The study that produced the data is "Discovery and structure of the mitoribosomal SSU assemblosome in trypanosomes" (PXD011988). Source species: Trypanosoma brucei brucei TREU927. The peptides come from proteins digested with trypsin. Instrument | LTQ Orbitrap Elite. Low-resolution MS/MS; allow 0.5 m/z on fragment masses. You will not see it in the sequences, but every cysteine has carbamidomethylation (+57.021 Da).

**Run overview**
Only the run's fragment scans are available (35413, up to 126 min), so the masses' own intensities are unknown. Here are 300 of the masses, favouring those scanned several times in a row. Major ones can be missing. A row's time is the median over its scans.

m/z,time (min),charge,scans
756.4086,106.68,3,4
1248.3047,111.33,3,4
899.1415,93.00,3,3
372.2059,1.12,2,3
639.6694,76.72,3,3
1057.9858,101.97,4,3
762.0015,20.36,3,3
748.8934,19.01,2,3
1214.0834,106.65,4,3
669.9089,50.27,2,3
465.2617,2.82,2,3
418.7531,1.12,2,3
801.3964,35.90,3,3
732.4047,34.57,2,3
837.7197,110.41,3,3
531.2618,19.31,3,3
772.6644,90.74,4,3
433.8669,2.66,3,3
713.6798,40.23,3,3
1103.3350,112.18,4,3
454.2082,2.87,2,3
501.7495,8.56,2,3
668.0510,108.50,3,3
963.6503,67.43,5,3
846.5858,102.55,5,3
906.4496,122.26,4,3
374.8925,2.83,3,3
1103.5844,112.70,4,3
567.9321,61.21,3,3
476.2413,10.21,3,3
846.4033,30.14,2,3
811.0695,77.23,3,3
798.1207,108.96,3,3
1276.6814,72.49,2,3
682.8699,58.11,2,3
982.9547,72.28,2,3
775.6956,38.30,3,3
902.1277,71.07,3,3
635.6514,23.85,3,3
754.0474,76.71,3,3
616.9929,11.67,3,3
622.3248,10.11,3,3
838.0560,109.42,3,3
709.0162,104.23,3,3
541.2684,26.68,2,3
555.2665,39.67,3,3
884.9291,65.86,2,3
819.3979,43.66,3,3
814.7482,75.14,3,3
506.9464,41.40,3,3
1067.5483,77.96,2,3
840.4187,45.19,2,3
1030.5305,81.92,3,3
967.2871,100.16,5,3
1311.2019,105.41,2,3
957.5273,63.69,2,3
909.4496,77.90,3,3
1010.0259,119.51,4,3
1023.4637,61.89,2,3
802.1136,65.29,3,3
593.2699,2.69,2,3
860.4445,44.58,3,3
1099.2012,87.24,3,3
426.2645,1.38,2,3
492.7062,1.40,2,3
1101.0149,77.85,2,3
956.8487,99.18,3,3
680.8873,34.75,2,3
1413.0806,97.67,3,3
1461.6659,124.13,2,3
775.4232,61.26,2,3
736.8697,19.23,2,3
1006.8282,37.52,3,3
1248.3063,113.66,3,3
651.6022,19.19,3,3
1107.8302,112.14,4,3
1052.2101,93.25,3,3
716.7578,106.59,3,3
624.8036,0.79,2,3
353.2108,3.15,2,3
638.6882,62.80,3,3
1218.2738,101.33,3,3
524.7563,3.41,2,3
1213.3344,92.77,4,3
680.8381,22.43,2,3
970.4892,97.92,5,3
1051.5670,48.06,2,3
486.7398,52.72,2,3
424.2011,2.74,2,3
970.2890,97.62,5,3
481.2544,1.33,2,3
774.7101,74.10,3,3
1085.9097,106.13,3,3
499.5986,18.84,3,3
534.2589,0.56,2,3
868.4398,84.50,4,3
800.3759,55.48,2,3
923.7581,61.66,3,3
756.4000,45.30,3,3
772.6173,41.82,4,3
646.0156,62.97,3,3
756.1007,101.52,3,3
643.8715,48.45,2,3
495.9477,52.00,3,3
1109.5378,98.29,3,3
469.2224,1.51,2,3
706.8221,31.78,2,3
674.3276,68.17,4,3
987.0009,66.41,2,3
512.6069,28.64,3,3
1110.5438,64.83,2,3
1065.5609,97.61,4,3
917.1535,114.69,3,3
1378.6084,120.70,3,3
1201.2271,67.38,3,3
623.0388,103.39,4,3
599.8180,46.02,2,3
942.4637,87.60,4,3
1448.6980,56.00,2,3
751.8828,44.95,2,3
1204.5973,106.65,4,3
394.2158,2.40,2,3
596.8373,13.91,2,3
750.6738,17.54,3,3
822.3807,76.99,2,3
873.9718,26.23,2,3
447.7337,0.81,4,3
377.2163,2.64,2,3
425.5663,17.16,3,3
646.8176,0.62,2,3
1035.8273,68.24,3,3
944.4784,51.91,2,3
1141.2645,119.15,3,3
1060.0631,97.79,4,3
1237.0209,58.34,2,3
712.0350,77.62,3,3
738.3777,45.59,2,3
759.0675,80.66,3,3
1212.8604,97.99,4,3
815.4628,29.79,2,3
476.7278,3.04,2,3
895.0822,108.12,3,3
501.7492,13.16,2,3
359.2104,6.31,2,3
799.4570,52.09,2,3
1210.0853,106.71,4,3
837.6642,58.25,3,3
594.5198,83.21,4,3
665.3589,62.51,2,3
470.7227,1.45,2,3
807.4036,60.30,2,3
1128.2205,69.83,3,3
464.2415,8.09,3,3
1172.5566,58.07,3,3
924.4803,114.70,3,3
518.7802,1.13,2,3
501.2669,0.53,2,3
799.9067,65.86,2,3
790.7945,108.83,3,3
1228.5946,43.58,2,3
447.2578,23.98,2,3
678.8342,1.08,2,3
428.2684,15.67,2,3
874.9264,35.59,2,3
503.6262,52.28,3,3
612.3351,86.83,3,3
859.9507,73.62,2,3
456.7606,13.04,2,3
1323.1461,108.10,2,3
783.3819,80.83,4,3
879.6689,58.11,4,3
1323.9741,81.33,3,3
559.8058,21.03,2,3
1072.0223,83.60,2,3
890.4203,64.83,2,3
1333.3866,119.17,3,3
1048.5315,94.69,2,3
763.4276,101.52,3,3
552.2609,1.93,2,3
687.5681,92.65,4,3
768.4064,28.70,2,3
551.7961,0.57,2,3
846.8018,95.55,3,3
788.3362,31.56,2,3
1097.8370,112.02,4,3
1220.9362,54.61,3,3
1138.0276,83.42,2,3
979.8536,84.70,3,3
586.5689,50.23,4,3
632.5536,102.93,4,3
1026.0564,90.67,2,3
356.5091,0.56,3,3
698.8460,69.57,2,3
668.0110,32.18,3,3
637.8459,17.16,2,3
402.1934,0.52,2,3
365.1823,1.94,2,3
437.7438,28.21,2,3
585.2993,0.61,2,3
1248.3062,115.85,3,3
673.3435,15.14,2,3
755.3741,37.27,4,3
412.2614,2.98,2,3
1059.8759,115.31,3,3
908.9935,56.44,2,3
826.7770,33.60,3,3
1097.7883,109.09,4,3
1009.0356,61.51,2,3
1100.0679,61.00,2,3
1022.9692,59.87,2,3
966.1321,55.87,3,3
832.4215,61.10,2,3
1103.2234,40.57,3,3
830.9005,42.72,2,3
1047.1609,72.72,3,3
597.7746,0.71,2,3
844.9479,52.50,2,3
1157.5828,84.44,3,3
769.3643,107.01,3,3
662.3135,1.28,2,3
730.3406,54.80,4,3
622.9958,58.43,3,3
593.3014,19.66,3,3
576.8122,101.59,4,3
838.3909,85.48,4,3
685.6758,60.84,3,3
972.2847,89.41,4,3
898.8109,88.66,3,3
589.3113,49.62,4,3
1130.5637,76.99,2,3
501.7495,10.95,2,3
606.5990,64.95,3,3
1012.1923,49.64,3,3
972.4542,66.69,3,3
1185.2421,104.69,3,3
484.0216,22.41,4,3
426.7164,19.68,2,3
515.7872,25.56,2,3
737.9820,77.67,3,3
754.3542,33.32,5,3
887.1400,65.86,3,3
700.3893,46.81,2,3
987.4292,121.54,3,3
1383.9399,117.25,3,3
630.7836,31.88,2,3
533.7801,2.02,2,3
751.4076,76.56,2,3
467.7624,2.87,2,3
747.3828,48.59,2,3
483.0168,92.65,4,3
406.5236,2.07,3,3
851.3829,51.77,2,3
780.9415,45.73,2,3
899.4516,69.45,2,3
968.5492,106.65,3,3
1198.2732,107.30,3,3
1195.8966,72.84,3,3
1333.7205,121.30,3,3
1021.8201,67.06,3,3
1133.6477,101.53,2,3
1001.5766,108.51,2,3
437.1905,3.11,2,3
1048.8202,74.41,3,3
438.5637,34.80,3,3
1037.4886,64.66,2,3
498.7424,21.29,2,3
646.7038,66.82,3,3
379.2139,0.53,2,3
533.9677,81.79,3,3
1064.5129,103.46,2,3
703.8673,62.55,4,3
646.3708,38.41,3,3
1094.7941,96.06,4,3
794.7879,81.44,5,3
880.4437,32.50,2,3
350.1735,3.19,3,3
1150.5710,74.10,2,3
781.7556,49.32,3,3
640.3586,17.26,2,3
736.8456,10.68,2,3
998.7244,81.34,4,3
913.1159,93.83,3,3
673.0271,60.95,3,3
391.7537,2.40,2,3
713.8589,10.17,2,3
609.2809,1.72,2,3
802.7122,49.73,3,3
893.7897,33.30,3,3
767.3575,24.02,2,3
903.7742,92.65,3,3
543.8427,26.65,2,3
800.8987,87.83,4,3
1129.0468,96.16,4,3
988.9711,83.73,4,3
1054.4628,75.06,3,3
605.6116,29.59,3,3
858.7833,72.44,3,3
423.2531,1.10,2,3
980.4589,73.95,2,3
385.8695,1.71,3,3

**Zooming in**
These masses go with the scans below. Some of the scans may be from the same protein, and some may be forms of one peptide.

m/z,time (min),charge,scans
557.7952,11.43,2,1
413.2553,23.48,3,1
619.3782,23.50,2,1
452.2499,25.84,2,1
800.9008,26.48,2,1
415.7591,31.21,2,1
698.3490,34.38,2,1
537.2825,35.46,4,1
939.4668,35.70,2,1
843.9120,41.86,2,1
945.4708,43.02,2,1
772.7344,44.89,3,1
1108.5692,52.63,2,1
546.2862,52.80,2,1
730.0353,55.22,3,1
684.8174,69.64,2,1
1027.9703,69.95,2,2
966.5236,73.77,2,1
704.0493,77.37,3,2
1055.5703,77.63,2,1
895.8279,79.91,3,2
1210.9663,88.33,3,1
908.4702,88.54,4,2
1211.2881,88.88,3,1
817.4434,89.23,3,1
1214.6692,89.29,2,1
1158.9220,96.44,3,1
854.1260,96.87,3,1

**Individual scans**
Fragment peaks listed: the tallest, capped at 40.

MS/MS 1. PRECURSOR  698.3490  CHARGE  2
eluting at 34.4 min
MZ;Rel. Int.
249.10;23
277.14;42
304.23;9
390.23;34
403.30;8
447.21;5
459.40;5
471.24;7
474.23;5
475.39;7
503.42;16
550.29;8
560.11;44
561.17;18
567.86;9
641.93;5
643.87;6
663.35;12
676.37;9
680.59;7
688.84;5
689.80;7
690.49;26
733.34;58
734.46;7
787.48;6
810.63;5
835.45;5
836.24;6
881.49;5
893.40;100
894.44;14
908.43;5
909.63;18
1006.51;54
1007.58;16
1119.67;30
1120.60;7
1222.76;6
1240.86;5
Sequence: IYILCGDSAVER [99%]
From: Uncharacterized protein (Tb10.70.6170, Q38C69)
Assignments: 304.23 (y2+); 403.30 (y3+); 474.23 (y4+); 676.37 (y6+); 733.34 (y7+); 893.40 (y8+); 447.21 (y8++); 1006.51 (y9+); 1119.67 (y10+); 560.11 (y10++); 641.93 (y11++); 277.14 (b2+); 390.23 (b3+); 503.42 (b4+); 663.35 (b5+); 835.45 (b7+); 249.10 (a2+); 475.39 (a4+); 734.46 (y7+ iso1); 894.44 (y8+ iso1); 1007.58 (y9+ iso1); 1120.60 (y10+ iso1)

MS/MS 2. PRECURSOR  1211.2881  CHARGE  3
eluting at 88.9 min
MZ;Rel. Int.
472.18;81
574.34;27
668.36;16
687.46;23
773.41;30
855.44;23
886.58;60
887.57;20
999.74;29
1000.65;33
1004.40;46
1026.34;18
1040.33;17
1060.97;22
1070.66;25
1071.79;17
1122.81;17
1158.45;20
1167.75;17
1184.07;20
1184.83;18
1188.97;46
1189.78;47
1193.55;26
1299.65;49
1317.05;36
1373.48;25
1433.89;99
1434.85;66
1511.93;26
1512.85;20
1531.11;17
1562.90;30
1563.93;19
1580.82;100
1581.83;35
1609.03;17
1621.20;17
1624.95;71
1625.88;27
Sequence: no peptide assigned

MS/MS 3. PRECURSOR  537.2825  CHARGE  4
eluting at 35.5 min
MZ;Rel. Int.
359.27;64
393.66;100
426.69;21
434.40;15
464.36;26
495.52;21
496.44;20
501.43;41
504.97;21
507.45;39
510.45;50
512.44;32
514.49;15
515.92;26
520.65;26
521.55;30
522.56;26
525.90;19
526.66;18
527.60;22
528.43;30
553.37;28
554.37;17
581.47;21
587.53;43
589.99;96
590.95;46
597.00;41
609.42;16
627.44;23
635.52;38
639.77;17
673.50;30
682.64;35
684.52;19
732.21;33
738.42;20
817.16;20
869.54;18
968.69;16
Sequence: EILRDELVHEEVMGHLAR [99%]
From: 5-demethoxyubiquinone hydroxylase, mitochondrial (Tb03.48K5.620, Q582P6)
Assignments: 359.27 (y3+); 684.52 (y6+); 521.55 (y9++); 589.99 (y10++); 393.66 (y10+++); 639.77 (y11++); 507.45 (y13+++); 635.52 (y16+++); 512.44 (b4+); 627.44 (b5+); 869.54 (b7+); 968.69 (b8+); 682.64 (b11++); 732.21 (b12++); 597.00 (b15+++); 738.42 (b6-H2O+); 817.16 (b14-H2O++); 553.37 (y5+ or b9++); 673.50 (b11-H2O++ or y17+++)

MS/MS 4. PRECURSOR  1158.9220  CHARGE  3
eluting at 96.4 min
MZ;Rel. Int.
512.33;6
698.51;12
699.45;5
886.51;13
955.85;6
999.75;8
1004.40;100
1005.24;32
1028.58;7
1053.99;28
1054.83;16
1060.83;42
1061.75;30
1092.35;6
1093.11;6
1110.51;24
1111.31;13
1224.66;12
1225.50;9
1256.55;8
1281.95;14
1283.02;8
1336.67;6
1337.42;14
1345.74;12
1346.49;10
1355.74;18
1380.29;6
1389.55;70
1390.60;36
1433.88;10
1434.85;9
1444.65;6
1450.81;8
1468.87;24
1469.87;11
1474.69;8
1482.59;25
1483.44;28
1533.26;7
Sequence: AEDPVWSQDDIVLPSFLEPEHAIGAAIASLGAR [90%]
From: Uncharacterized protein (Tb10.70.6170, Q38C69)
Assignments: 886.51 (y10+); 999.75 (y11+); 1433.88 (y15+); 955.85 (y19++); 1004.40 (y20++); 1060.83 (y21++); 1110.51 (y22++); 1224.66 (y24++); 1281.95 (y25++); 1345.74 (y26++); 1389.55 (y27++); 1482.59 (y28++); 1092.35 (y31+++); 512.33 (b5+); 698.51 (b6+); 1028.58 (b9+); 1256.55 (b11+); 1355.74 (b12+); 1468.87 (b13+); 1380.29 (y27-H2O++); 1450.81 (b13-H2O+); 699.45 (b6+ iso1); 1434.85 (y15+ iso1); 1469.87 (b13+ iso1)

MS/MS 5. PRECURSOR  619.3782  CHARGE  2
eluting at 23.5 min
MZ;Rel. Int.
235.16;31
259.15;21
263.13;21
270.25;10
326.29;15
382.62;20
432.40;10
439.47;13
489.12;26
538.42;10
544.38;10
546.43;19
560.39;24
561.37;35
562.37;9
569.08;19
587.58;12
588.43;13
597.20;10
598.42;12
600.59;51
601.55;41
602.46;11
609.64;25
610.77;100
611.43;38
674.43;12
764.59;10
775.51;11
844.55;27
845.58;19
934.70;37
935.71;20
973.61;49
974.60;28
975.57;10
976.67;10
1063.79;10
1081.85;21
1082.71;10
Sequence: RFPHIILVSR [99%]
From: Uncharacterized protein (Tb10.70.6170, Q38C69)
Assignments: 587.58 (y5+); 934.70 (y8+); 1081.85 (y9+); 538.42 (b4+); 326.29 (b5++); 764.59 (b6+); 439.47 (b7++); 1063.79 (b9+); 610.77 (precursor-H2O++); 935.71 (y8+ iso1); 1082.71 (y9+ iso1)

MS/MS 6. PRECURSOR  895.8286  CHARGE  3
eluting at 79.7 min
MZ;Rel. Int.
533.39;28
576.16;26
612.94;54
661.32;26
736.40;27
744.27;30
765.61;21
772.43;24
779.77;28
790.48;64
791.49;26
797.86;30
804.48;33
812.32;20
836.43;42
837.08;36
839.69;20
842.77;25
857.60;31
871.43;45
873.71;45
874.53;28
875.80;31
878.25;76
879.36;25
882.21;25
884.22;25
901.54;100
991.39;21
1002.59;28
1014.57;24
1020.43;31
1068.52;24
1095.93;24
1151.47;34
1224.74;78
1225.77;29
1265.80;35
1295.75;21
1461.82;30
Sequence: EKLPVYTDFALIAPLLPATVCPTR [90%]
From: Uncharacterized protein (Tb10.70.6170, Q38C69)
Assignments: 533.39 (y4+); 804.48 (y7+); 901.54 (y8+); 1014.57 (y9+); 1224.74 (y11+); 612.94 (y11++); 1295.75 (y12+); 1461.82 (b13+); 836.43 (b15++); 884.22 (b16-H2O++); 1225.77 (y11+ iso1)

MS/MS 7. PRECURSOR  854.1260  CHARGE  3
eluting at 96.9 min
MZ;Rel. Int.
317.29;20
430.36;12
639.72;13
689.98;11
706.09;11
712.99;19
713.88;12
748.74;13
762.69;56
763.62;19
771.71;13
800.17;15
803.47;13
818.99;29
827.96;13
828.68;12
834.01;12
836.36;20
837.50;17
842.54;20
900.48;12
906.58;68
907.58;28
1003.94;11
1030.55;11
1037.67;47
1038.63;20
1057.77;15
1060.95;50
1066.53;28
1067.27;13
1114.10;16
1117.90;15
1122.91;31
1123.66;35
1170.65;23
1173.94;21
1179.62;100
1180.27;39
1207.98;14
Sequence: LTLLDPLFHVGAFVMGSCTALLGK [99%]
From: 5-demethoxyubiquinone hydroxylase, mitochondrial (Tb03.48K5.620, Q582P6)
Assignments: 317.29 (y3+); 430.36 (y4+); 906.58 (y9+); 1037.67 (y10+); 1060.95 (y20++); 1173.94 (y22++); 639.72 (b12++); 712.99 (b13++); 827.96 (b15++); 1030.55 (b19++); 1066.53 (b20++); 1122.91 (b21++); 1179.62 (b22++); 1207.98 (b23++); 762.69 (b14++ or y7+); 907.58 (y9+ iso1); 1038.63 (y10+ iso1)

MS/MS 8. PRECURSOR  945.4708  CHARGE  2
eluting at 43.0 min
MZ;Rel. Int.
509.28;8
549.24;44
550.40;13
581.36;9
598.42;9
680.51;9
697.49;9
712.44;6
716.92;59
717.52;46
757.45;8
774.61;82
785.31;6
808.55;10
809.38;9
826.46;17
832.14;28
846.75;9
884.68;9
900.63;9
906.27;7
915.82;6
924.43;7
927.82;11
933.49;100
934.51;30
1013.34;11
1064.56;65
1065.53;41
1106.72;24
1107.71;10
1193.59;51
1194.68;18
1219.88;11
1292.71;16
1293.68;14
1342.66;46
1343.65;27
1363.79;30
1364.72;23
Sequence: VVQSIAVEMPCEGLTEK [90%]
From: Uncharacterized protein (Tb10.70.6170, Q38C69)
Assignments: 933.49 (y8+); 1064.56 (y9+); 1193.59 (y10+); 1292.71 (y11+); 1363.79 (y12+); 846.75 (y15++); 598.42 (b6+); 697.49 (b7+); 826.46 (b8+); 509.28 (b5-H2O+); 581.36 (b6-NH3+); 680.51 (b7-NH3+); 808.55 (b8-H2O+); 934.51 (y8+ iso1); 1065.53 (y9+ iso1); 1194.68 (y10+ iso1); 1293.68 (y11+ iso1); 1364.72 (y12+ iso1)

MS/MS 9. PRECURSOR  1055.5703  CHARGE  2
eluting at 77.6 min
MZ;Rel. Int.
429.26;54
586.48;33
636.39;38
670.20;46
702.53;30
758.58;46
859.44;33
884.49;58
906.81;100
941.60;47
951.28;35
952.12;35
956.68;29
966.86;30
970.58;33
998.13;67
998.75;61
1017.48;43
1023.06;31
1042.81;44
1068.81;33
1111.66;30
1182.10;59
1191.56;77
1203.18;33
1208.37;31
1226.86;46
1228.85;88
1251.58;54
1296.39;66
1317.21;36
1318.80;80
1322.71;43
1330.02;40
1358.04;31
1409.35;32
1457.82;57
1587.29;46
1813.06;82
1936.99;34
Sequence: GKLPEEVECIANALQLLGR [90%]
From: Uncharacterized protein (Tb10.70.6170, Q38C69)
Assignments: 586.48 (y5+); 884.49 (y8+); 1068.81 (y10+); 1228.85 (y11+); 1358.04 (y12+); 906.81 (y16++); 1042.81 (b9+); 1226.86 (b11+); 636.39 (b6-H2O+)

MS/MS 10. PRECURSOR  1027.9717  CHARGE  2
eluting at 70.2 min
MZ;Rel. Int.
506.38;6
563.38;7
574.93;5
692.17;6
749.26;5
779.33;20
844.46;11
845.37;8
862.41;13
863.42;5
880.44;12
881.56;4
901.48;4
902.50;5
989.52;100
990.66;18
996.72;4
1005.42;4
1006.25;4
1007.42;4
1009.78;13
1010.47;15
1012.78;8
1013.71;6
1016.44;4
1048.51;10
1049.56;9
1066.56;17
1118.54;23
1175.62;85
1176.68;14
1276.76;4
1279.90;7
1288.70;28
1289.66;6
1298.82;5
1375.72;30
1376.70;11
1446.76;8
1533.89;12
Sequence: FNMESASLGEPLSEWMAR [99%]
From: Uncharacterized protein (Tb10.70.6170, Q38C69)
Assignments: 563.38 (y4+); 779.33 (y6+); 989.52 (y8+); 1118.54 (y9+); 1175.62 (y10+); 1288.70 (y11+); 1375.72 (y12+); 1446.76 (y13+); 1533.89 (y14+); 880.44 (b8+); 1066.56 (b10+); 1276.76 (b12+); 749.26 (b7-H2O+); 862.41 (b8-H2O+); 1048.51 (b10-H2O+); 881.56 (b8+ iso1); 990.66 (y8+ iso1); 1049.56 (b10-H2O+ iso1); 1176.68 (y10+ iso1); 1289.66 (y11+ iso1); 1376.70 (y12+ iso1)

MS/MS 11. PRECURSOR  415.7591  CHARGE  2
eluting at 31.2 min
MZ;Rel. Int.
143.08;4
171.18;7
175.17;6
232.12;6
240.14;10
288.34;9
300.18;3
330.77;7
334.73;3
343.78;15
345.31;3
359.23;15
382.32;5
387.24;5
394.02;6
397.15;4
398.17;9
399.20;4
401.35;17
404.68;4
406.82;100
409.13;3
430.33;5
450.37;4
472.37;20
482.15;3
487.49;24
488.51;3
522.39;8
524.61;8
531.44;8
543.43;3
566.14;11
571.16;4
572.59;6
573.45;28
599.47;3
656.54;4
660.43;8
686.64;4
Sequence: GSLTALLR [99%]
From: Uncharacterized protein (Tb10.70.6170, Q38C69)
Assignments: 175.17 (y1+); 288.34 (y2+); 401.35 (y3+); 472.37 (y4+); 573.45 (y5+); 686.64 (y6+); 343.78 (y6++); 359.23 (b4+); 430.33 (b5+); 543.43 (b6+); 656.54 (b7+); 240.14 (b3-H2O+); 406.82 (precursor-H2O++)

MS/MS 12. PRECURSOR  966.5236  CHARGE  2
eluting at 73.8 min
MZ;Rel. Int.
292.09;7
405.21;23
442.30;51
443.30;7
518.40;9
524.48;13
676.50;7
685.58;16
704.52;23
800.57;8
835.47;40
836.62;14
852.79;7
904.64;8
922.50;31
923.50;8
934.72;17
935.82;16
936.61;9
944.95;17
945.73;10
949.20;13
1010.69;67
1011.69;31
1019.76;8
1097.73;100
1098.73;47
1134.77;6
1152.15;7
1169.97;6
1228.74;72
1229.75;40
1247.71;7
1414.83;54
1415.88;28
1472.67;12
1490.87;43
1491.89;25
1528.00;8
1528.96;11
Sequence: YQLLWMSPLDSGVPVVK [90%]
From: 5-demethoxyubiquinone hydroxylase, mitochondrial (Tb03.48K5.620, Q582P6)
Assignments: 442.30 (y4+); 685.58 (y7+); 800.57 (y8+); 1010.69 (y10+); 1097.73 (y11+); 1228.74 (y12+); 1414.83 (y13+); 1528.00 (y14+); 292.09 (b2+); 405.21 (b3+); 518.40 (b4+); 704.52 (b5+); 835.47 (b6+); 922.50 (b7+); 1019.76 (b8+); 1247.71 (b10+); 1490.87 (b13+); 524.48 (y5-NH3+); 904.64 (b7-H2O+); 1472.67 (b13-H2O+); 676.50 (a5+); 443.30 (y4+ iso1); 836.62 (b6+ iso1); 923.50 (b7+ iso1); 1011.69 (y10+ iso1); 1098.73 (y11+ iso1); 1229.75 (y12+ iso1); 1415.88 (y13+ iso1); 1491.89 (b13+ iso1)

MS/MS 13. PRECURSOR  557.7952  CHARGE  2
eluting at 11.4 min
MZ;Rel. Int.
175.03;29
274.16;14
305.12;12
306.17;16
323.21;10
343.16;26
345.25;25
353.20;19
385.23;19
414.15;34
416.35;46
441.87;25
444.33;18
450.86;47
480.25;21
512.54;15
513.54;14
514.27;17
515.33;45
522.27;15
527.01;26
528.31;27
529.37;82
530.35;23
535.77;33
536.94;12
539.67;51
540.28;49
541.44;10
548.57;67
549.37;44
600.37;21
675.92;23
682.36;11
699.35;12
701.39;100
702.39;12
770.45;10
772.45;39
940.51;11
Sequence: VDQAGEVAAVR [99%]
From: 5-demethoxyubiquinone hydroxylase, mitochondrial (Tb03.48K5.620, Q582P6)
Assignments: 175.03 (y1+); 274.16 (y2+); 345.25 (y3+); 416.35 (y4+); 515.33 (y5+); 701.39 (y7+); 772.45 (y8+); 450.86 (y9++); 343.16 (b3+); 414.15 (b4+); 600.37 (b6+); 699.35 (b7+); 770.45 (b8+); 940.51 (b10+); 441.87 (y9-H2O++); 682.36 (b7-NH3+); 548.57 (precursor-H2O++); 702.39 (y7+ iso1)

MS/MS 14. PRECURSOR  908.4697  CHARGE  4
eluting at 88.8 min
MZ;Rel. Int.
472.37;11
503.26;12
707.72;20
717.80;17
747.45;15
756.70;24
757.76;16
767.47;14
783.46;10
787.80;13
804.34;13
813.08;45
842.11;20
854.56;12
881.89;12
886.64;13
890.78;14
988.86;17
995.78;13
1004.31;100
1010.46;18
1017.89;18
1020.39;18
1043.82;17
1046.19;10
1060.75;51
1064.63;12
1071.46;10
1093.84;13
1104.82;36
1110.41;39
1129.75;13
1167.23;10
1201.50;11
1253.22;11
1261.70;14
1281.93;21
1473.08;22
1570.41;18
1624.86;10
Against scan 4, the neutral mass is about 156.11 Da heavier. Recurring here: that scan's y10+, y20++, y21++ and y25++. Moved by the same mass: scan 4's b13+ to 1624.86 (b14+ here).
Sequence: RAEDPVWSQDDIVLPSFLEPEHAIGAAIASLGAR [90%]
From: Uncharacterized protein (Tb10.70.6170, Q38C69)
Assignments: 503.26 (y5+); 886.64 (y10+); 1004.31 (y20++); 1060.75 (y21++); 707.72 (y21+++); 1281.93 (y25++); 988.86 (y28+++); 472.37 (b4+); 756.70 (b13++); 1624.86 (b14+); 813.08 (b14++); 1043.82 (b29+++); 854.56 (b7+ or b22+++); 1110.41 (y22++ or b31+++)

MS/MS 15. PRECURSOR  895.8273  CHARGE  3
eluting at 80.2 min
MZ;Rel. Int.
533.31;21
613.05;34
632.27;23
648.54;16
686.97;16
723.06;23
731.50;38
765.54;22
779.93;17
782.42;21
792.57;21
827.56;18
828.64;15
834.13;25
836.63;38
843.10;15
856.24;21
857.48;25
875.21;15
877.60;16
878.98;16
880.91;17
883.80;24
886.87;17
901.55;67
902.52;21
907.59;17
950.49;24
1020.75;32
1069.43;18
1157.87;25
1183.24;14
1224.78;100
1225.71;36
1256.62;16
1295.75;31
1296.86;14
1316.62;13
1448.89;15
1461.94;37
The same precursor as scan 6. Recurring here: that scan's b13+, b15++, y4+, y8+, y11+, y11++ and y12+.
Sequence: EKLPVYTDFALIAPLLPATVCPTR [90%]
From: Uncharacterized protein (Tb10.70.6170, Q38C69)
Assignments: 533.31 (y4+); 632.27 (y5+); 901.55 (y8+); 1224.78 (y11+); 613.05 (y11++); 1295.75 (y12+); 648.54 (y12++); 1461.94 (b13+); 731.50 (b13++); 779.93 (b14++); 836.63 (b15++); 1256.62 (b23++); 686.97 (b12-H2O++); 827.56 (b15-H2O++); 902.52 (y8+ iso1); 1225.71 (y11+ iso1); 1296.86 (y12+ iso1)

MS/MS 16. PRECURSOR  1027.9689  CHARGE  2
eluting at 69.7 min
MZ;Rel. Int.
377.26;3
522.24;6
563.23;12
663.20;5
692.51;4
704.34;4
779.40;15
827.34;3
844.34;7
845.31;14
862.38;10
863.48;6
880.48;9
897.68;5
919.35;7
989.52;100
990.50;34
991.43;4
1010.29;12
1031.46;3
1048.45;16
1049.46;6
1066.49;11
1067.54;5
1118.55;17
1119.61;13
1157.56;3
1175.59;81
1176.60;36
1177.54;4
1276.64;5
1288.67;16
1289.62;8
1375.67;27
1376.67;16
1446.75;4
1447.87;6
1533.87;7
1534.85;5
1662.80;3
The same precursor as scan 10. The peaks in common include scan 10's y6+, y8+, y9+, y10+, y11+, y12+, y13+ and y14+.
Sequence: FNMESASLGEPLSEWMAR [99%]
From: Uncharacterized protein (Tb10.70.6170, Q38C69)
Assignments: 377.26 (y3+); 563.23 (y4+); 692.51 (y5+); 779.40 (y6+); 989.52 (y8+); 1118.55 (y9+); 1175.59 (y10+); 1288.67 (y11+); 1375.67 (y12+); 1446.75 (y13+); 1533.87 (y14+); 1662.80 (y15+); 897.68 (y16++); 522.24 (b4+); 880.48 (b8+); 1066.49 (b10+); 1276.64 (b12+); 1157.56 (y10-H2O+); 663.20 (b6-NH3+); 862.38 (b8-H2O+); 919.35 (b9-H2O+); 1048.45 (b10-H2O+); 990.50 (y8+ iso1); 1067.54 (b10+ iso1); 1119.61 (y9+ iso1); 1176.60 (y10+ iso1); 1289.62 (y11+ iso1); 1376.67 (y12+ iso1); 1534.85 (y14+ iso1)

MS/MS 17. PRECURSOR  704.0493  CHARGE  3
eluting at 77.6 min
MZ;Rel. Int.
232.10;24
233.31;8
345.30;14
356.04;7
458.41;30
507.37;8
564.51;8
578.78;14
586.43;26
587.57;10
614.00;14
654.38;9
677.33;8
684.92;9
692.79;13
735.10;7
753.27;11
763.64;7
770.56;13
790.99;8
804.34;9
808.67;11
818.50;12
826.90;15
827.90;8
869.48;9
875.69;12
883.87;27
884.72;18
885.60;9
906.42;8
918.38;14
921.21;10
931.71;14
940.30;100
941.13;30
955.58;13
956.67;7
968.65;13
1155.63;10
Sequence: GKLPEEVECIANALQLLGR [99%]
From: Uncharacterized protein (Tb10.70.6170, Q38C69)
Assignments: 232.10 (y2+); 345.30 (y3+); 458.41 (y4+); 586.43 (y5+); 770.56 (y7+); 955.58 (y9+); 906.42 (y16++); 654.38 (b6+); 1155.63 (b10+); 578.78 (b10++); 614.00 (b11++); 826.90 (b15++); 883.87 (b16++); 940.30 (b17++); 968.65 (b18++); 507.37 (b5-H2O+); 587.57 (y5+ iso1); 956.67 (y9+ iso1)

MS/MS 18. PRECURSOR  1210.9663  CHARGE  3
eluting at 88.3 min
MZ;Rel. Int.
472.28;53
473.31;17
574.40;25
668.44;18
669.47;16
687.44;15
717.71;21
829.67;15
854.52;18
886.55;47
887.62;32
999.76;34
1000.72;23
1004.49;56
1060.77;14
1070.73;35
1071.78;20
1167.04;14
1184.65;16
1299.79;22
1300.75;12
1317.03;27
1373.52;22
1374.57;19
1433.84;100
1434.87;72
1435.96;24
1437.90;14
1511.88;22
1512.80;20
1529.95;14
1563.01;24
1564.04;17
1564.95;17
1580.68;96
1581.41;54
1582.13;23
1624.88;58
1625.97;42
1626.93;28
Same neutral mass as scan 14, at another charge. Shared peaks include that scan's b4+, b14+, y10+, y20++ and y21++.
Sequence: RAEDPVWSQDDIVLPSFLEPEHAIGAAIASLGAR [90%]
From: Uncharacterized protein (Tb10.70.6170, Q38C69)
Assignments: 574.40 (y6+); 687.44 (y7+); 886.55 (y10+); 999.76 (y11+); 1070.73 (y12+); 1433.84 (y15+); 717.71 (y15++); 1563.01 (y16+); 1004.49 (y20++); 1060.77 (y21++); 1167.04 (y23++); 1580.68 (y30++); 472.28 (b4+); 668.44 (b6+); 854.52 (b7+); 1184.65 (b10+); 1299.79 (b11+); 1511.88 (b13+); 1624.88 (b14+); 1317.03 (b23++); 1373.52 (b24++); 829.67 (y9+ or y17-H2O++); 473.31 (b4+ iso1); 887.62 (y10+ iso1); 1000.72 (y11+ iso1); 1071.78 (y12+ iso1); 1300.75 (b11+ iso1); 1434.87 (y15+ iso1); 1512.80 (b13+ iso1); 1564.04 (y16+ iso1); 1625.97 (b14+ iso1)

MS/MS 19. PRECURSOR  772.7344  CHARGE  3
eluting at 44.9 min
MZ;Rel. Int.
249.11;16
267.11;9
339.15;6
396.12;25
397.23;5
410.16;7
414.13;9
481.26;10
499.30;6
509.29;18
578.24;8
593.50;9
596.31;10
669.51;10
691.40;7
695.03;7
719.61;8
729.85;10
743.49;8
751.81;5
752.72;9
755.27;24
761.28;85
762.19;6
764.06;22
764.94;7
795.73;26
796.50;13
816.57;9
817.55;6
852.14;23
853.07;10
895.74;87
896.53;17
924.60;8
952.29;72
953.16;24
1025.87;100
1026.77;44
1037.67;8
Sequence: EHFLSLSNGEQEEFPLALKK [90%]
From: Uncharacterized protein (Tb10.70.6170, Q38C69)
Assignments: 669.51 (y6+); 816.57 (y7+); 695.03 (y12++); 751.81 (y13++); 795.73 (y14++); 852.14 (y15++); 895.74 (y16++); 952.29 (y17++); 1025.87 (y18++); 729.85 (y19+++); 267.11 (b2+); 414.13 (b3+); 249.11 (b2-H2O+); 509.29 (b4-H2O+); 596.31 (b5-H2O+); 499.30 (a4+)

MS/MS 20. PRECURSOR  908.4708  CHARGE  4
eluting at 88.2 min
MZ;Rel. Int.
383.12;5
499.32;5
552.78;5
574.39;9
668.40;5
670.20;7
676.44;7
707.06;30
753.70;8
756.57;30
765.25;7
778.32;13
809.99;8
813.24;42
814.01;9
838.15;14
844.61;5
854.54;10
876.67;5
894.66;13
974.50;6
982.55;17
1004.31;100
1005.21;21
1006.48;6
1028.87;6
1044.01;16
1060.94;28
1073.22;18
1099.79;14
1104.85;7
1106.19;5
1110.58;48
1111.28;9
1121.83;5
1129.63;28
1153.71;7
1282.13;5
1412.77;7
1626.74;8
Same precursor as scan 14. Recurring here: scan 14's b13++, b14++, b29+++, y20++, y21++ and y25++.
Sequence: RAEDPVWSQDDIVLPSFLEPEHAIGAAIASLGAR [90%]
From: Uncharacterized protein (Tb10.70.6170, Q38C69)
Assignments: 574.39 (y6+); 1004.31 (y20++); 1060.94 (y21++); 778.32 (y23+++); 1282.13 (y25++); 668.40 (b6+); 1412.77 (b12+); 707.06 (b12++); 756.57 (b13++); 813.24 (b14++); 1099.79 (b19++); 1044.01 (b29+++); 854.54 (b7+ or b22+++); 982.55 (y11-NH3+ or b27+++); 1110.58 (y22++ or b31+++)

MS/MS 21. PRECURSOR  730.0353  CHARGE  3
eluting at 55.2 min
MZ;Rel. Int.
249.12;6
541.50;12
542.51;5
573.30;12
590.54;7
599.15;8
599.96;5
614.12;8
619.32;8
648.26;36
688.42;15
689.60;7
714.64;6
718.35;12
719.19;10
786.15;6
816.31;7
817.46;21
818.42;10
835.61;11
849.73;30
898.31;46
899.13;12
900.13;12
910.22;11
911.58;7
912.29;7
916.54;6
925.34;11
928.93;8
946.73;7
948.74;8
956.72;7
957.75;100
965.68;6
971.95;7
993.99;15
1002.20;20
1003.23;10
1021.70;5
Sequence: EHFLSLSNGEQEEFPLALK [90%]
From: Uncharacterized protein (Tb10.70.6170, Q38C69)
Assignments: 541.50 (y5+); 688.42 (y6+); 817.46 (y7+); 614.12 (b5+); 249.12 (b2-H2O+); 542.51 (y5+ iso1); 689.60 (y6+ iso1); 818.42 (y7+ iso1)

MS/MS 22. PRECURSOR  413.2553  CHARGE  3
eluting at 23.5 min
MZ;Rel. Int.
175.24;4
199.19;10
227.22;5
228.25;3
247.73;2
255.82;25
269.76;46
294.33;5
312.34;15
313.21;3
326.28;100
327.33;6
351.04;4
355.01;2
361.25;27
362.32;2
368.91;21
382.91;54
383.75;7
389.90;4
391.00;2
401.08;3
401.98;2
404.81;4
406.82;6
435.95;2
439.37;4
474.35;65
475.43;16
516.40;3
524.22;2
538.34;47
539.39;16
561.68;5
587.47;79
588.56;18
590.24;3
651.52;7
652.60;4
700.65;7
The same neutral mass as scan 5, at another charge and at about the same time. Recurring here: that scan's b4+, b5++, b7++ and y5+.
Sequence: RFPHIILVSR [99%]
From: Uncharacterized protein (Tb10.70.6170, Q38C69)
Assignments: 175.24 (y1+); 361.25 (y3+); 474.35 (y4+); 587.47 (y5+); 294.33 (y5++); 700.65 (y6+); 351.04 (y6++); 312.34 (y8+++); 538.34 (b4+); 269.76 (b4++); 651.52 (b5+); 326.28 (b5++); 382.91 (b6++); 255.82 (b6+++); 439.37 (b7++); 362.32 (y3+ iso1); 475.43 (y4+ iso1); 539.39 (b4+ iso1); 588.56 (y5+ iso1)

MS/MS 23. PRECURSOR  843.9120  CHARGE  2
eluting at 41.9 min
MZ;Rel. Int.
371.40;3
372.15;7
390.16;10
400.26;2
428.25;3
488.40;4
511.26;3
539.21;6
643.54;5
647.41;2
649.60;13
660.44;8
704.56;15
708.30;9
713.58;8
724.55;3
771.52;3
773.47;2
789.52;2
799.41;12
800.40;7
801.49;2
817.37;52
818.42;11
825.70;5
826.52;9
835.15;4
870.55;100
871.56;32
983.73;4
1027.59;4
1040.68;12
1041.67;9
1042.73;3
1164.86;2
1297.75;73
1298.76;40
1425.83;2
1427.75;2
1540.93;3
Sequence: CTQPCGIPLGDVEIK [99%]
From: Uncharacterized protein (Tb10.70.6170, Q38C69)
Assignments: 488.40 (y4+); 660.44 (y6+); 773.47 (y7+); 870.55 (y8+); 983.73 (y9+); 1040.68 (y10+); 1297.75 (y12+); 649.60 (y12++); 1425.83 (y13+); 713.58 (y13++); 390.16 (b3+); 647.41 (b5+); 817.37 (b7+); 1027.59 (b9+); 1427.75 (b13+); 1540.93 (b14+); 371.40 (y3-H2O+); 643.54 (y6-NH3+); 704.56 (y13-H2O++); 372.15 (b3-H2O+); 799.41 (b7-H2O+); 835.15 (precursor-H2O++); 818.42 (b7+ iso1); 871.56 (y8+ iso1); 1041.67 (y10+ iso1); 1298.76 (y12+ iso1)

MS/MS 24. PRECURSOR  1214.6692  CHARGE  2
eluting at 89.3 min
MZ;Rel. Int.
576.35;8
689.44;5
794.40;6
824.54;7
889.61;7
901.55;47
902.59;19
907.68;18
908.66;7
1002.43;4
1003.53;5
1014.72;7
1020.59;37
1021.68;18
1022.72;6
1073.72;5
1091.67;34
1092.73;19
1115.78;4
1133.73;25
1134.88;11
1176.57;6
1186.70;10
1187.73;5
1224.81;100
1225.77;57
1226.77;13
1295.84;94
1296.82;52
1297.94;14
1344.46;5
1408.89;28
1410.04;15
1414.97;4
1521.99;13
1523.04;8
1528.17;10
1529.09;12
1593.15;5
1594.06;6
Compared with scan 15, the neutral mass is about 257.14 Da lighter. Recurring here: scan 15's y8+, y11+ and y12+.
Sequence: LPVYTDFALIAPLLPATVCPTR [90%]
From: Uncharacterized protein (Tb10.70.6170, Q38C69)
Assignments: 901.55 (y8+); 1014.72 (y9+); 1224.81 (y11+); 1295.84 (y12+); 1408.89 (y13+); 1521.99 (y14+); 1593.15 (y15+); 689.44 (b6+); 907.68 (b8+); 1020.59 (b9+); 1133.73 (b10+); 1414.97 (b13+); 1528.17 (b14+); 889.61 (b8-H2O+); 1115.78 (b10-H2O+); 1186.70 (b11-H2O+); 902.59 (y8+ iso1); 908.66 (b8+ iso1); 1021.68 (b9+ iso1); 1134.88 (b10+ iso1); 1187.73 (b11-H2O+ iso1); 1225.77 (y11+ iso1); 1296.82 (y12+ iso1); 1410.04 (y13+ iso1); 1523.04 (y14+ iso1)

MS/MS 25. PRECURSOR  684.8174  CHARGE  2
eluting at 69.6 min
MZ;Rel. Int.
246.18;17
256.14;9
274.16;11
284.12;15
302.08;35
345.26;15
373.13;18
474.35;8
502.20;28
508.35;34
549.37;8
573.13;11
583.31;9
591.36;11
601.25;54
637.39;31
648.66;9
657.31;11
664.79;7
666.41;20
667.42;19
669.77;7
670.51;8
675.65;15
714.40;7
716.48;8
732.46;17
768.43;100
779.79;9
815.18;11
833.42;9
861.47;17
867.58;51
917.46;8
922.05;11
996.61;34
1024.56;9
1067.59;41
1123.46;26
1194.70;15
Sequence: DWAEVMEYVAR [99%]
From: 5-demethoxyubiquinone hydroxylase, mitochondrial (Tb03.48K5.620, Q582P6)
Assignments: 246.18 (y2+); 508.35 (y4+); 637.39 (y5+); 768.43 (y6+); 867.58 (y7+); 996.61 (y8+); 1067.59 (y9+); 302.08 (b2+); 373.13 (b3+); 502.20 (b4+); 601.25 (b5+); 732.46 (b6+); 861.47 (b7+); 1024.56 (b8+); 1123.46 (b9+); 1194.70 (b10+); 284.12 (b2-H2O+); 583.31 (b5-H2O+); 714.40 (b6-H2O+); 274.16 (a2+); 474.35 (a4+); 833.42 (a7+); 345.26 (y3+ or a3+); 675.65 (precursor-H2O++)

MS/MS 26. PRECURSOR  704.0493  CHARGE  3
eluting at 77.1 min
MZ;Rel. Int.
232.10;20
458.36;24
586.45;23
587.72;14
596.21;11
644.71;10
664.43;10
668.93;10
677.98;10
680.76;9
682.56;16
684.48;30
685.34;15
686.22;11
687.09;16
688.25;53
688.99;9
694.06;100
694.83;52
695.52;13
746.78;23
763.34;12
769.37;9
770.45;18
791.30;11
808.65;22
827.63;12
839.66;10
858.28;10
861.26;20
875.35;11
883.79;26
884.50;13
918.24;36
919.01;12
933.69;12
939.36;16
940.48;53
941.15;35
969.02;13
Same precursor as scan 17 and at about the same time. Recurring here: scan 17's b17++, y2+, y4+, y5+ and y7+.
Sequence: GKLPEEVECIANALQLLGR [90%]
From: Uncharacterized protein (Tb10.70.6170, Q38C69)
Assignments: 232.10 (y2+); 458.36 (y4+); 586.45 (y5+); 770.45 (y7+); 884.50 (y8+); 763.34 (b14++); 940.48 (b17++)

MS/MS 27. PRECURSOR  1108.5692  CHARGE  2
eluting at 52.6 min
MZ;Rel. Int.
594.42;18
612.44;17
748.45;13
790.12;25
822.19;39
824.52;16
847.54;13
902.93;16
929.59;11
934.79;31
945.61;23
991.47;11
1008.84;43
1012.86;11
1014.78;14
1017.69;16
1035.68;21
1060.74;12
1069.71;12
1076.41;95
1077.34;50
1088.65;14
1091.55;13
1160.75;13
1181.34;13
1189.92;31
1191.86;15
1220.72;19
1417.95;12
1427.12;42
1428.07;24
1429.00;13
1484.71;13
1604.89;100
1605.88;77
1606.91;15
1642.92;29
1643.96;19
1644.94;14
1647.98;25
Sequence: LSPNSIPSTVCVDGTTVELAR [65%]
From: Uncharacterized protein (Tb10.70.6170, Q38C69), if the peptide is right
Assignments: 1060.74 (y10+); 1220.72 (y11+); 1604.89 (y15+); 902.93 (y17++); 1008.84 (y19++); 612.44 (b6+); 594.42 (b6-H2O+); 1605.88 (y15+ iso1)

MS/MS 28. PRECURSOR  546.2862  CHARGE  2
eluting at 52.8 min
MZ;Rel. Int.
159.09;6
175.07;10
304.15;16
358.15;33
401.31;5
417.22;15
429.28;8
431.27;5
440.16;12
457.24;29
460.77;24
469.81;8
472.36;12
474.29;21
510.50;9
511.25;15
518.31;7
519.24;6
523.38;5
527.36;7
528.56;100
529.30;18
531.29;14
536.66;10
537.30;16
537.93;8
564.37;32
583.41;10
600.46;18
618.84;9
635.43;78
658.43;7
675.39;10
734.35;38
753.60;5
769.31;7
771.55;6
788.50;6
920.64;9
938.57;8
Sequence: GNWVAFLER [99%]
From: Uncharacterized protein (Tb10.70.6170, Q38C69)
Assignments: 175.07 (y1+); 304.15 (y2+); 417.22 (y3+); 564.37 (y4+); 635.43 (y5+); 734.35 (y6+); 920.64 (y7+); 460.77 (y7++); 358.15 (b3+); 457.24 (b4+); 675.39 (b6+); 788.50 (b7+); 440.16 (b4-NH3+); 511.25 (b5-NH3+); 658.43 (b6-NH3+); 429.28 (a4+); 537.30 (precursor-H2O++); 159.09 (Imm-W)

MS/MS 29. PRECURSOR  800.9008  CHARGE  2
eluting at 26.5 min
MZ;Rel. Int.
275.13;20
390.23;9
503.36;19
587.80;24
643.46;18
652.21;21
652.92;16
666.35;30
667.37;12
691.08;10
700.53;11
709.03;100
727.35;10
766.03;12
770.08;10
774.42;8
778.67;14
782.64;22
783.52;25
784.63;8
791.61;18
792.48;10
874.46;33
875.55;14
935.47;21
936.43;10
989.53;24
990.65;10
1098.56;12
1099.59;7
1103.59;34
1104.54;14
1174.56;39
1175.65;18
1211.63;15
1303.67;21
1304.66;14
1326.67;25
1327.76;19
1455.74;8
Sequence: ALLEANDAHYIDGAK [99%]
From: Uncharacterized protein (Tb10.70.6170, Q38C69)
Assignments: 275.13 (y3+); 390.23 (y4+); 503.36 (y5+); 666.35 (y6+); 874.46 (y8+); 989.53 (y9+); 1103.59 (y10+); 1174.56 (y11+); 587.80 (y11++); 1303.67 (y12+); 709.03 (y13++); 727.35 (b7+); 935.47 (b9+); 1098.56 (b10+); 1211.63 (b11+); 1326.67 (b12+); 643.46 (y12-H2O++); 667.37 (y6+ iso1); 875.55 (y8+ iso1); 936.43 (b9+ iso1); 990.65 (y9+ iso1); 1099.59 (b10+ iso1); 1104.54 (y10+ iso1); 1175.65 (y11+ iso1); 1304.66 (y12+ iso1); 1327.76 (b12+ iso1)

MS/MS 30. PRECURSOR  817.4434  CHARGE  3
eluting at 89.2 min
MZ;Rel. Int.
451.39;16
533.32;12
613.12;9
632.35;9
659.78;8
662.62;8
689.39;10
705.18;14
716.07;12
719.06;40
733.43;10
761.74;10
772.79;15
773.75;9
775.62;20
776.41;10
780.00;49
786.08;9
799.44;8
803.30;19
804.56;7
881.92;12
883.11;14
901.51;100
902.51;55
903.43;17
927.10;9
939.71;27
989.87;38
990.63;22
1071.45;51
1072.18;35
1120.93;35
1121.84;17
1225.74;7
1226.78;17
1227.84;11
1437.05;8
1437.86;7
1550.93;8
Sequence: not identified

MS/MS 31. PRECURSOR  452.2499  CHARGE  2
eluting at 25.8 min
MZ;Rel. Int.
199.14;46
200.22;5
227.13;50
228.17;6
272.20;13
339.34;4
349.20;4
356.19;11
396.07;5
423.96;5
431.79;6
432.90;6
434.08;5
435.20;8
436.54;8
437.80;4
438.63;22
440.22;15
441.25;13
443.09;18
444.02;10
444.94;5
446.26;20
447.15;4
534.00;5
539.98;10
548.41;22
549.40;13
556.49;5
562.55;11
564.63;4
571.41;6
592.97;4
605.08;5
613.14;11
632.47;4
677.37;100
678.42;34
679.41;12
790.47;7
Sequence: ILEFEPR [50%]
From: Uncharacterized protein (Tb10.70.6170, Q38C69), if the peptide is right
Assignments: 272.20 (y2+); 548.41 (y4+); 677.37 (y5+); 790.47 (y6+); 227.13 (b2+); 356.19 (b3+); 632.47 (b5+); 199.14 (a2+); 443.09 (precursor-H2O++); 678.42 (y5+ iso1)

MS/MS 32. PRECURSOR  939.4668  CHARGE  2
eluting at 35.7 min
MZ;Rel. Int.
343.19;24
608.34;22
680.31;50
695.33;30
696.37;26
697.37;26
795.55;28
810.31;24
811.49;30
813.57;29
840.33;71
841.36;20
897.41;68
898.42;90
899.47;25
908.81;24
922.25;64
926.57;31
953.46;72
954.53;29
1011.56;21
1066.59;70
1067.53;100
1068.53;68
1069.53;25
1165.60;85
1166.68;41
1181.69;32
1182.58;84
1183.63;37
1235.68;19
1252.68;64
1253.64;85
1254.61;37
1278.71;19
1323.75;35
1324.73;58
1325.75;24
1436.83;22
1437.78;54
Sequence: VNEVLAANGLSDSTCSLK [99%]
From: Uncharacterized protein (Tb10.70.6170, Q38C69)
Assignments: 695.33 (y6+); 810.31 (y7+); 897.41 (y8+); 1067.53 (y10+); 1181.69 (y11+); 1252.68 (y12+); 1323.75 (y13+); 1436.83 (y14+); 343.19 (b3+); 697.37 (b7+); 811.49 (b8+); 1235.68 (y12-NH3+); 680.31 (b7-NH3+); 1165.60 (b12-H2O+); 1253.64 (b13-NH3+); 608.34 (y5+ or b6-H2O+); 1166.68 (b12-H2O+ iso1); 1254.61 (b13-NH3+ iso1)

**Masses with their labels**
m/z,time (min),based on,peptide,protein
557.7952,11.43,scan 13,VDQAGEVAAVR,Tb03.48K5.620
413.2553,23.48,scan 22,RFPHIILVSR,Uncharacterized protein (Q38C69)
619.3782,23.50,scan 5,RFPHIILVSR,Uncharacterized protein (Q38C69)
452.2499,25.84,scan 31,ILEFEPR (uncertain),"Uncharacterized protein (Q38C69), if the peptide is right"
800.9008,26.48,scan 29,ALLEANDAHYIDGAK,Uncharacterized protein (Q38C69)
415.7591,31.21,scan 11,GSLTALLR,Uncharacterized protein (Q38C69)
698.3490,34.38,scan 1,IYILCGDSAVER,Uncharacterized protein (Q38C69)
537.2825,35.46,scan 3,EILRDELVHEEVMGHLAR,Tb03.48K5.620
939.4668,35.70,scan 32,VNEVLAANGLSDSTCSLK,Uncharacterized protein (Q38C69)
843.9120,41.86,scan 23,CTQPCGIPLGDVEIK,Uncharacterized protein (Q38C69)
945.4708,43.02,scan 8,VVQSIAVEMPCEGLTEK,Uncharacterized protein (Q38C69)
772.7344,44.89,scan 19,EHFLSLSNGEQEEFPLALKK,Uncharacterized protein (Q38C69)
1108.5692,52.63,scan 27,LSPNSIPSTVCVDGTTVELAR (uncertain),"Uncharacterized protein (Q38C69), if the peptide is right"
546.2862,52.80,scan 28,GNWVAFLER,Uncharacterized protein (Q38C69)
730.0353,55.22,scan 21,EHFLSLSNGEQEEFPLALK,Uncharacterized protein (Q38C69)
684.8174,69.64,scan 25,DWAEVMEYVAR,Tb03.48K5.620
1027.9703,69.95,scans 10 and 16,FNMESASLGEPLSEWMAR,Uncharacterized protein (Q38C69)
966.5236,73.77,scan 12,YQLLWMSPLDSGVPVVK,Tb03.48K5.620
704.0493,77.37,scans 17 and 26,GKLPEEVECIANALQLLGR,Uncharacterized protein (Q38C69)
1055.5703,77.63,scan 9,GKLPEEVECIANALQLLGR,Uncharacterized protein (Q38C69)
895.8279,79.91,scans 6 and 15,EKLPVYTDFALIAPLLPATVCPTR,Uncharacterized protein (Q38C69)
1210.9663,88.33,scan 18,RAEDPVWSQDDIVLPSFLEPEHAIGAAIASLGAR,Uncharacterized protein (Q38C69)
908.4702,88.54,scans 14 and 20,RAEDPVWSQDDIVLPSFLEPEHAIGAAIASLGAR,Uncharacterized protein (Q38C69)
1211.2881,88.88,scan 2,unassigned,-
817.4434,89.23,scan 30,unassigned,-
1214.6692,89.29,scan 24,LPVYTDFALIAPLLPATVCPTR,Uncharacterized protein (Q38C69)
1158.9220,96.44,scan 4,AEDPVWSQDDIVLPSFLEPEHAIGAAIASLGAR,Uncharacterized protein (Q38C69)
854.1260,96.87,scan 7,LTLLDPLFHVGAFVMGSCTALLGK,Tb03.48K5.620

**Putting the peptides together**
- Scans 1, 4, 5, 6, 8, 9, 10, 11, 14, 15, 16, 17, 18, 19, 20, 21, 22, 23, 24, 26, 28, 29 and 32: 16 peptides of Uncharacterized protein (Tb10.70.6170, Q38C69). These scans cover residues 11-18, 23-37, 40-74, 83-99, 112-139, 153-204, 242-259, 263-296 and 301-312 of its 357 residues. Scans 27 and 31 may belong here too.
- Scans 3, 7, 12, 13 and 25: 5 peptides of 5-demethoxyubiquinone hydroxylase, mitochondrial (Tb03.48K5.620, Q582P6). These scans cover residues 31-41, 45-79, 85-108 and 150-160 of its 204 residues.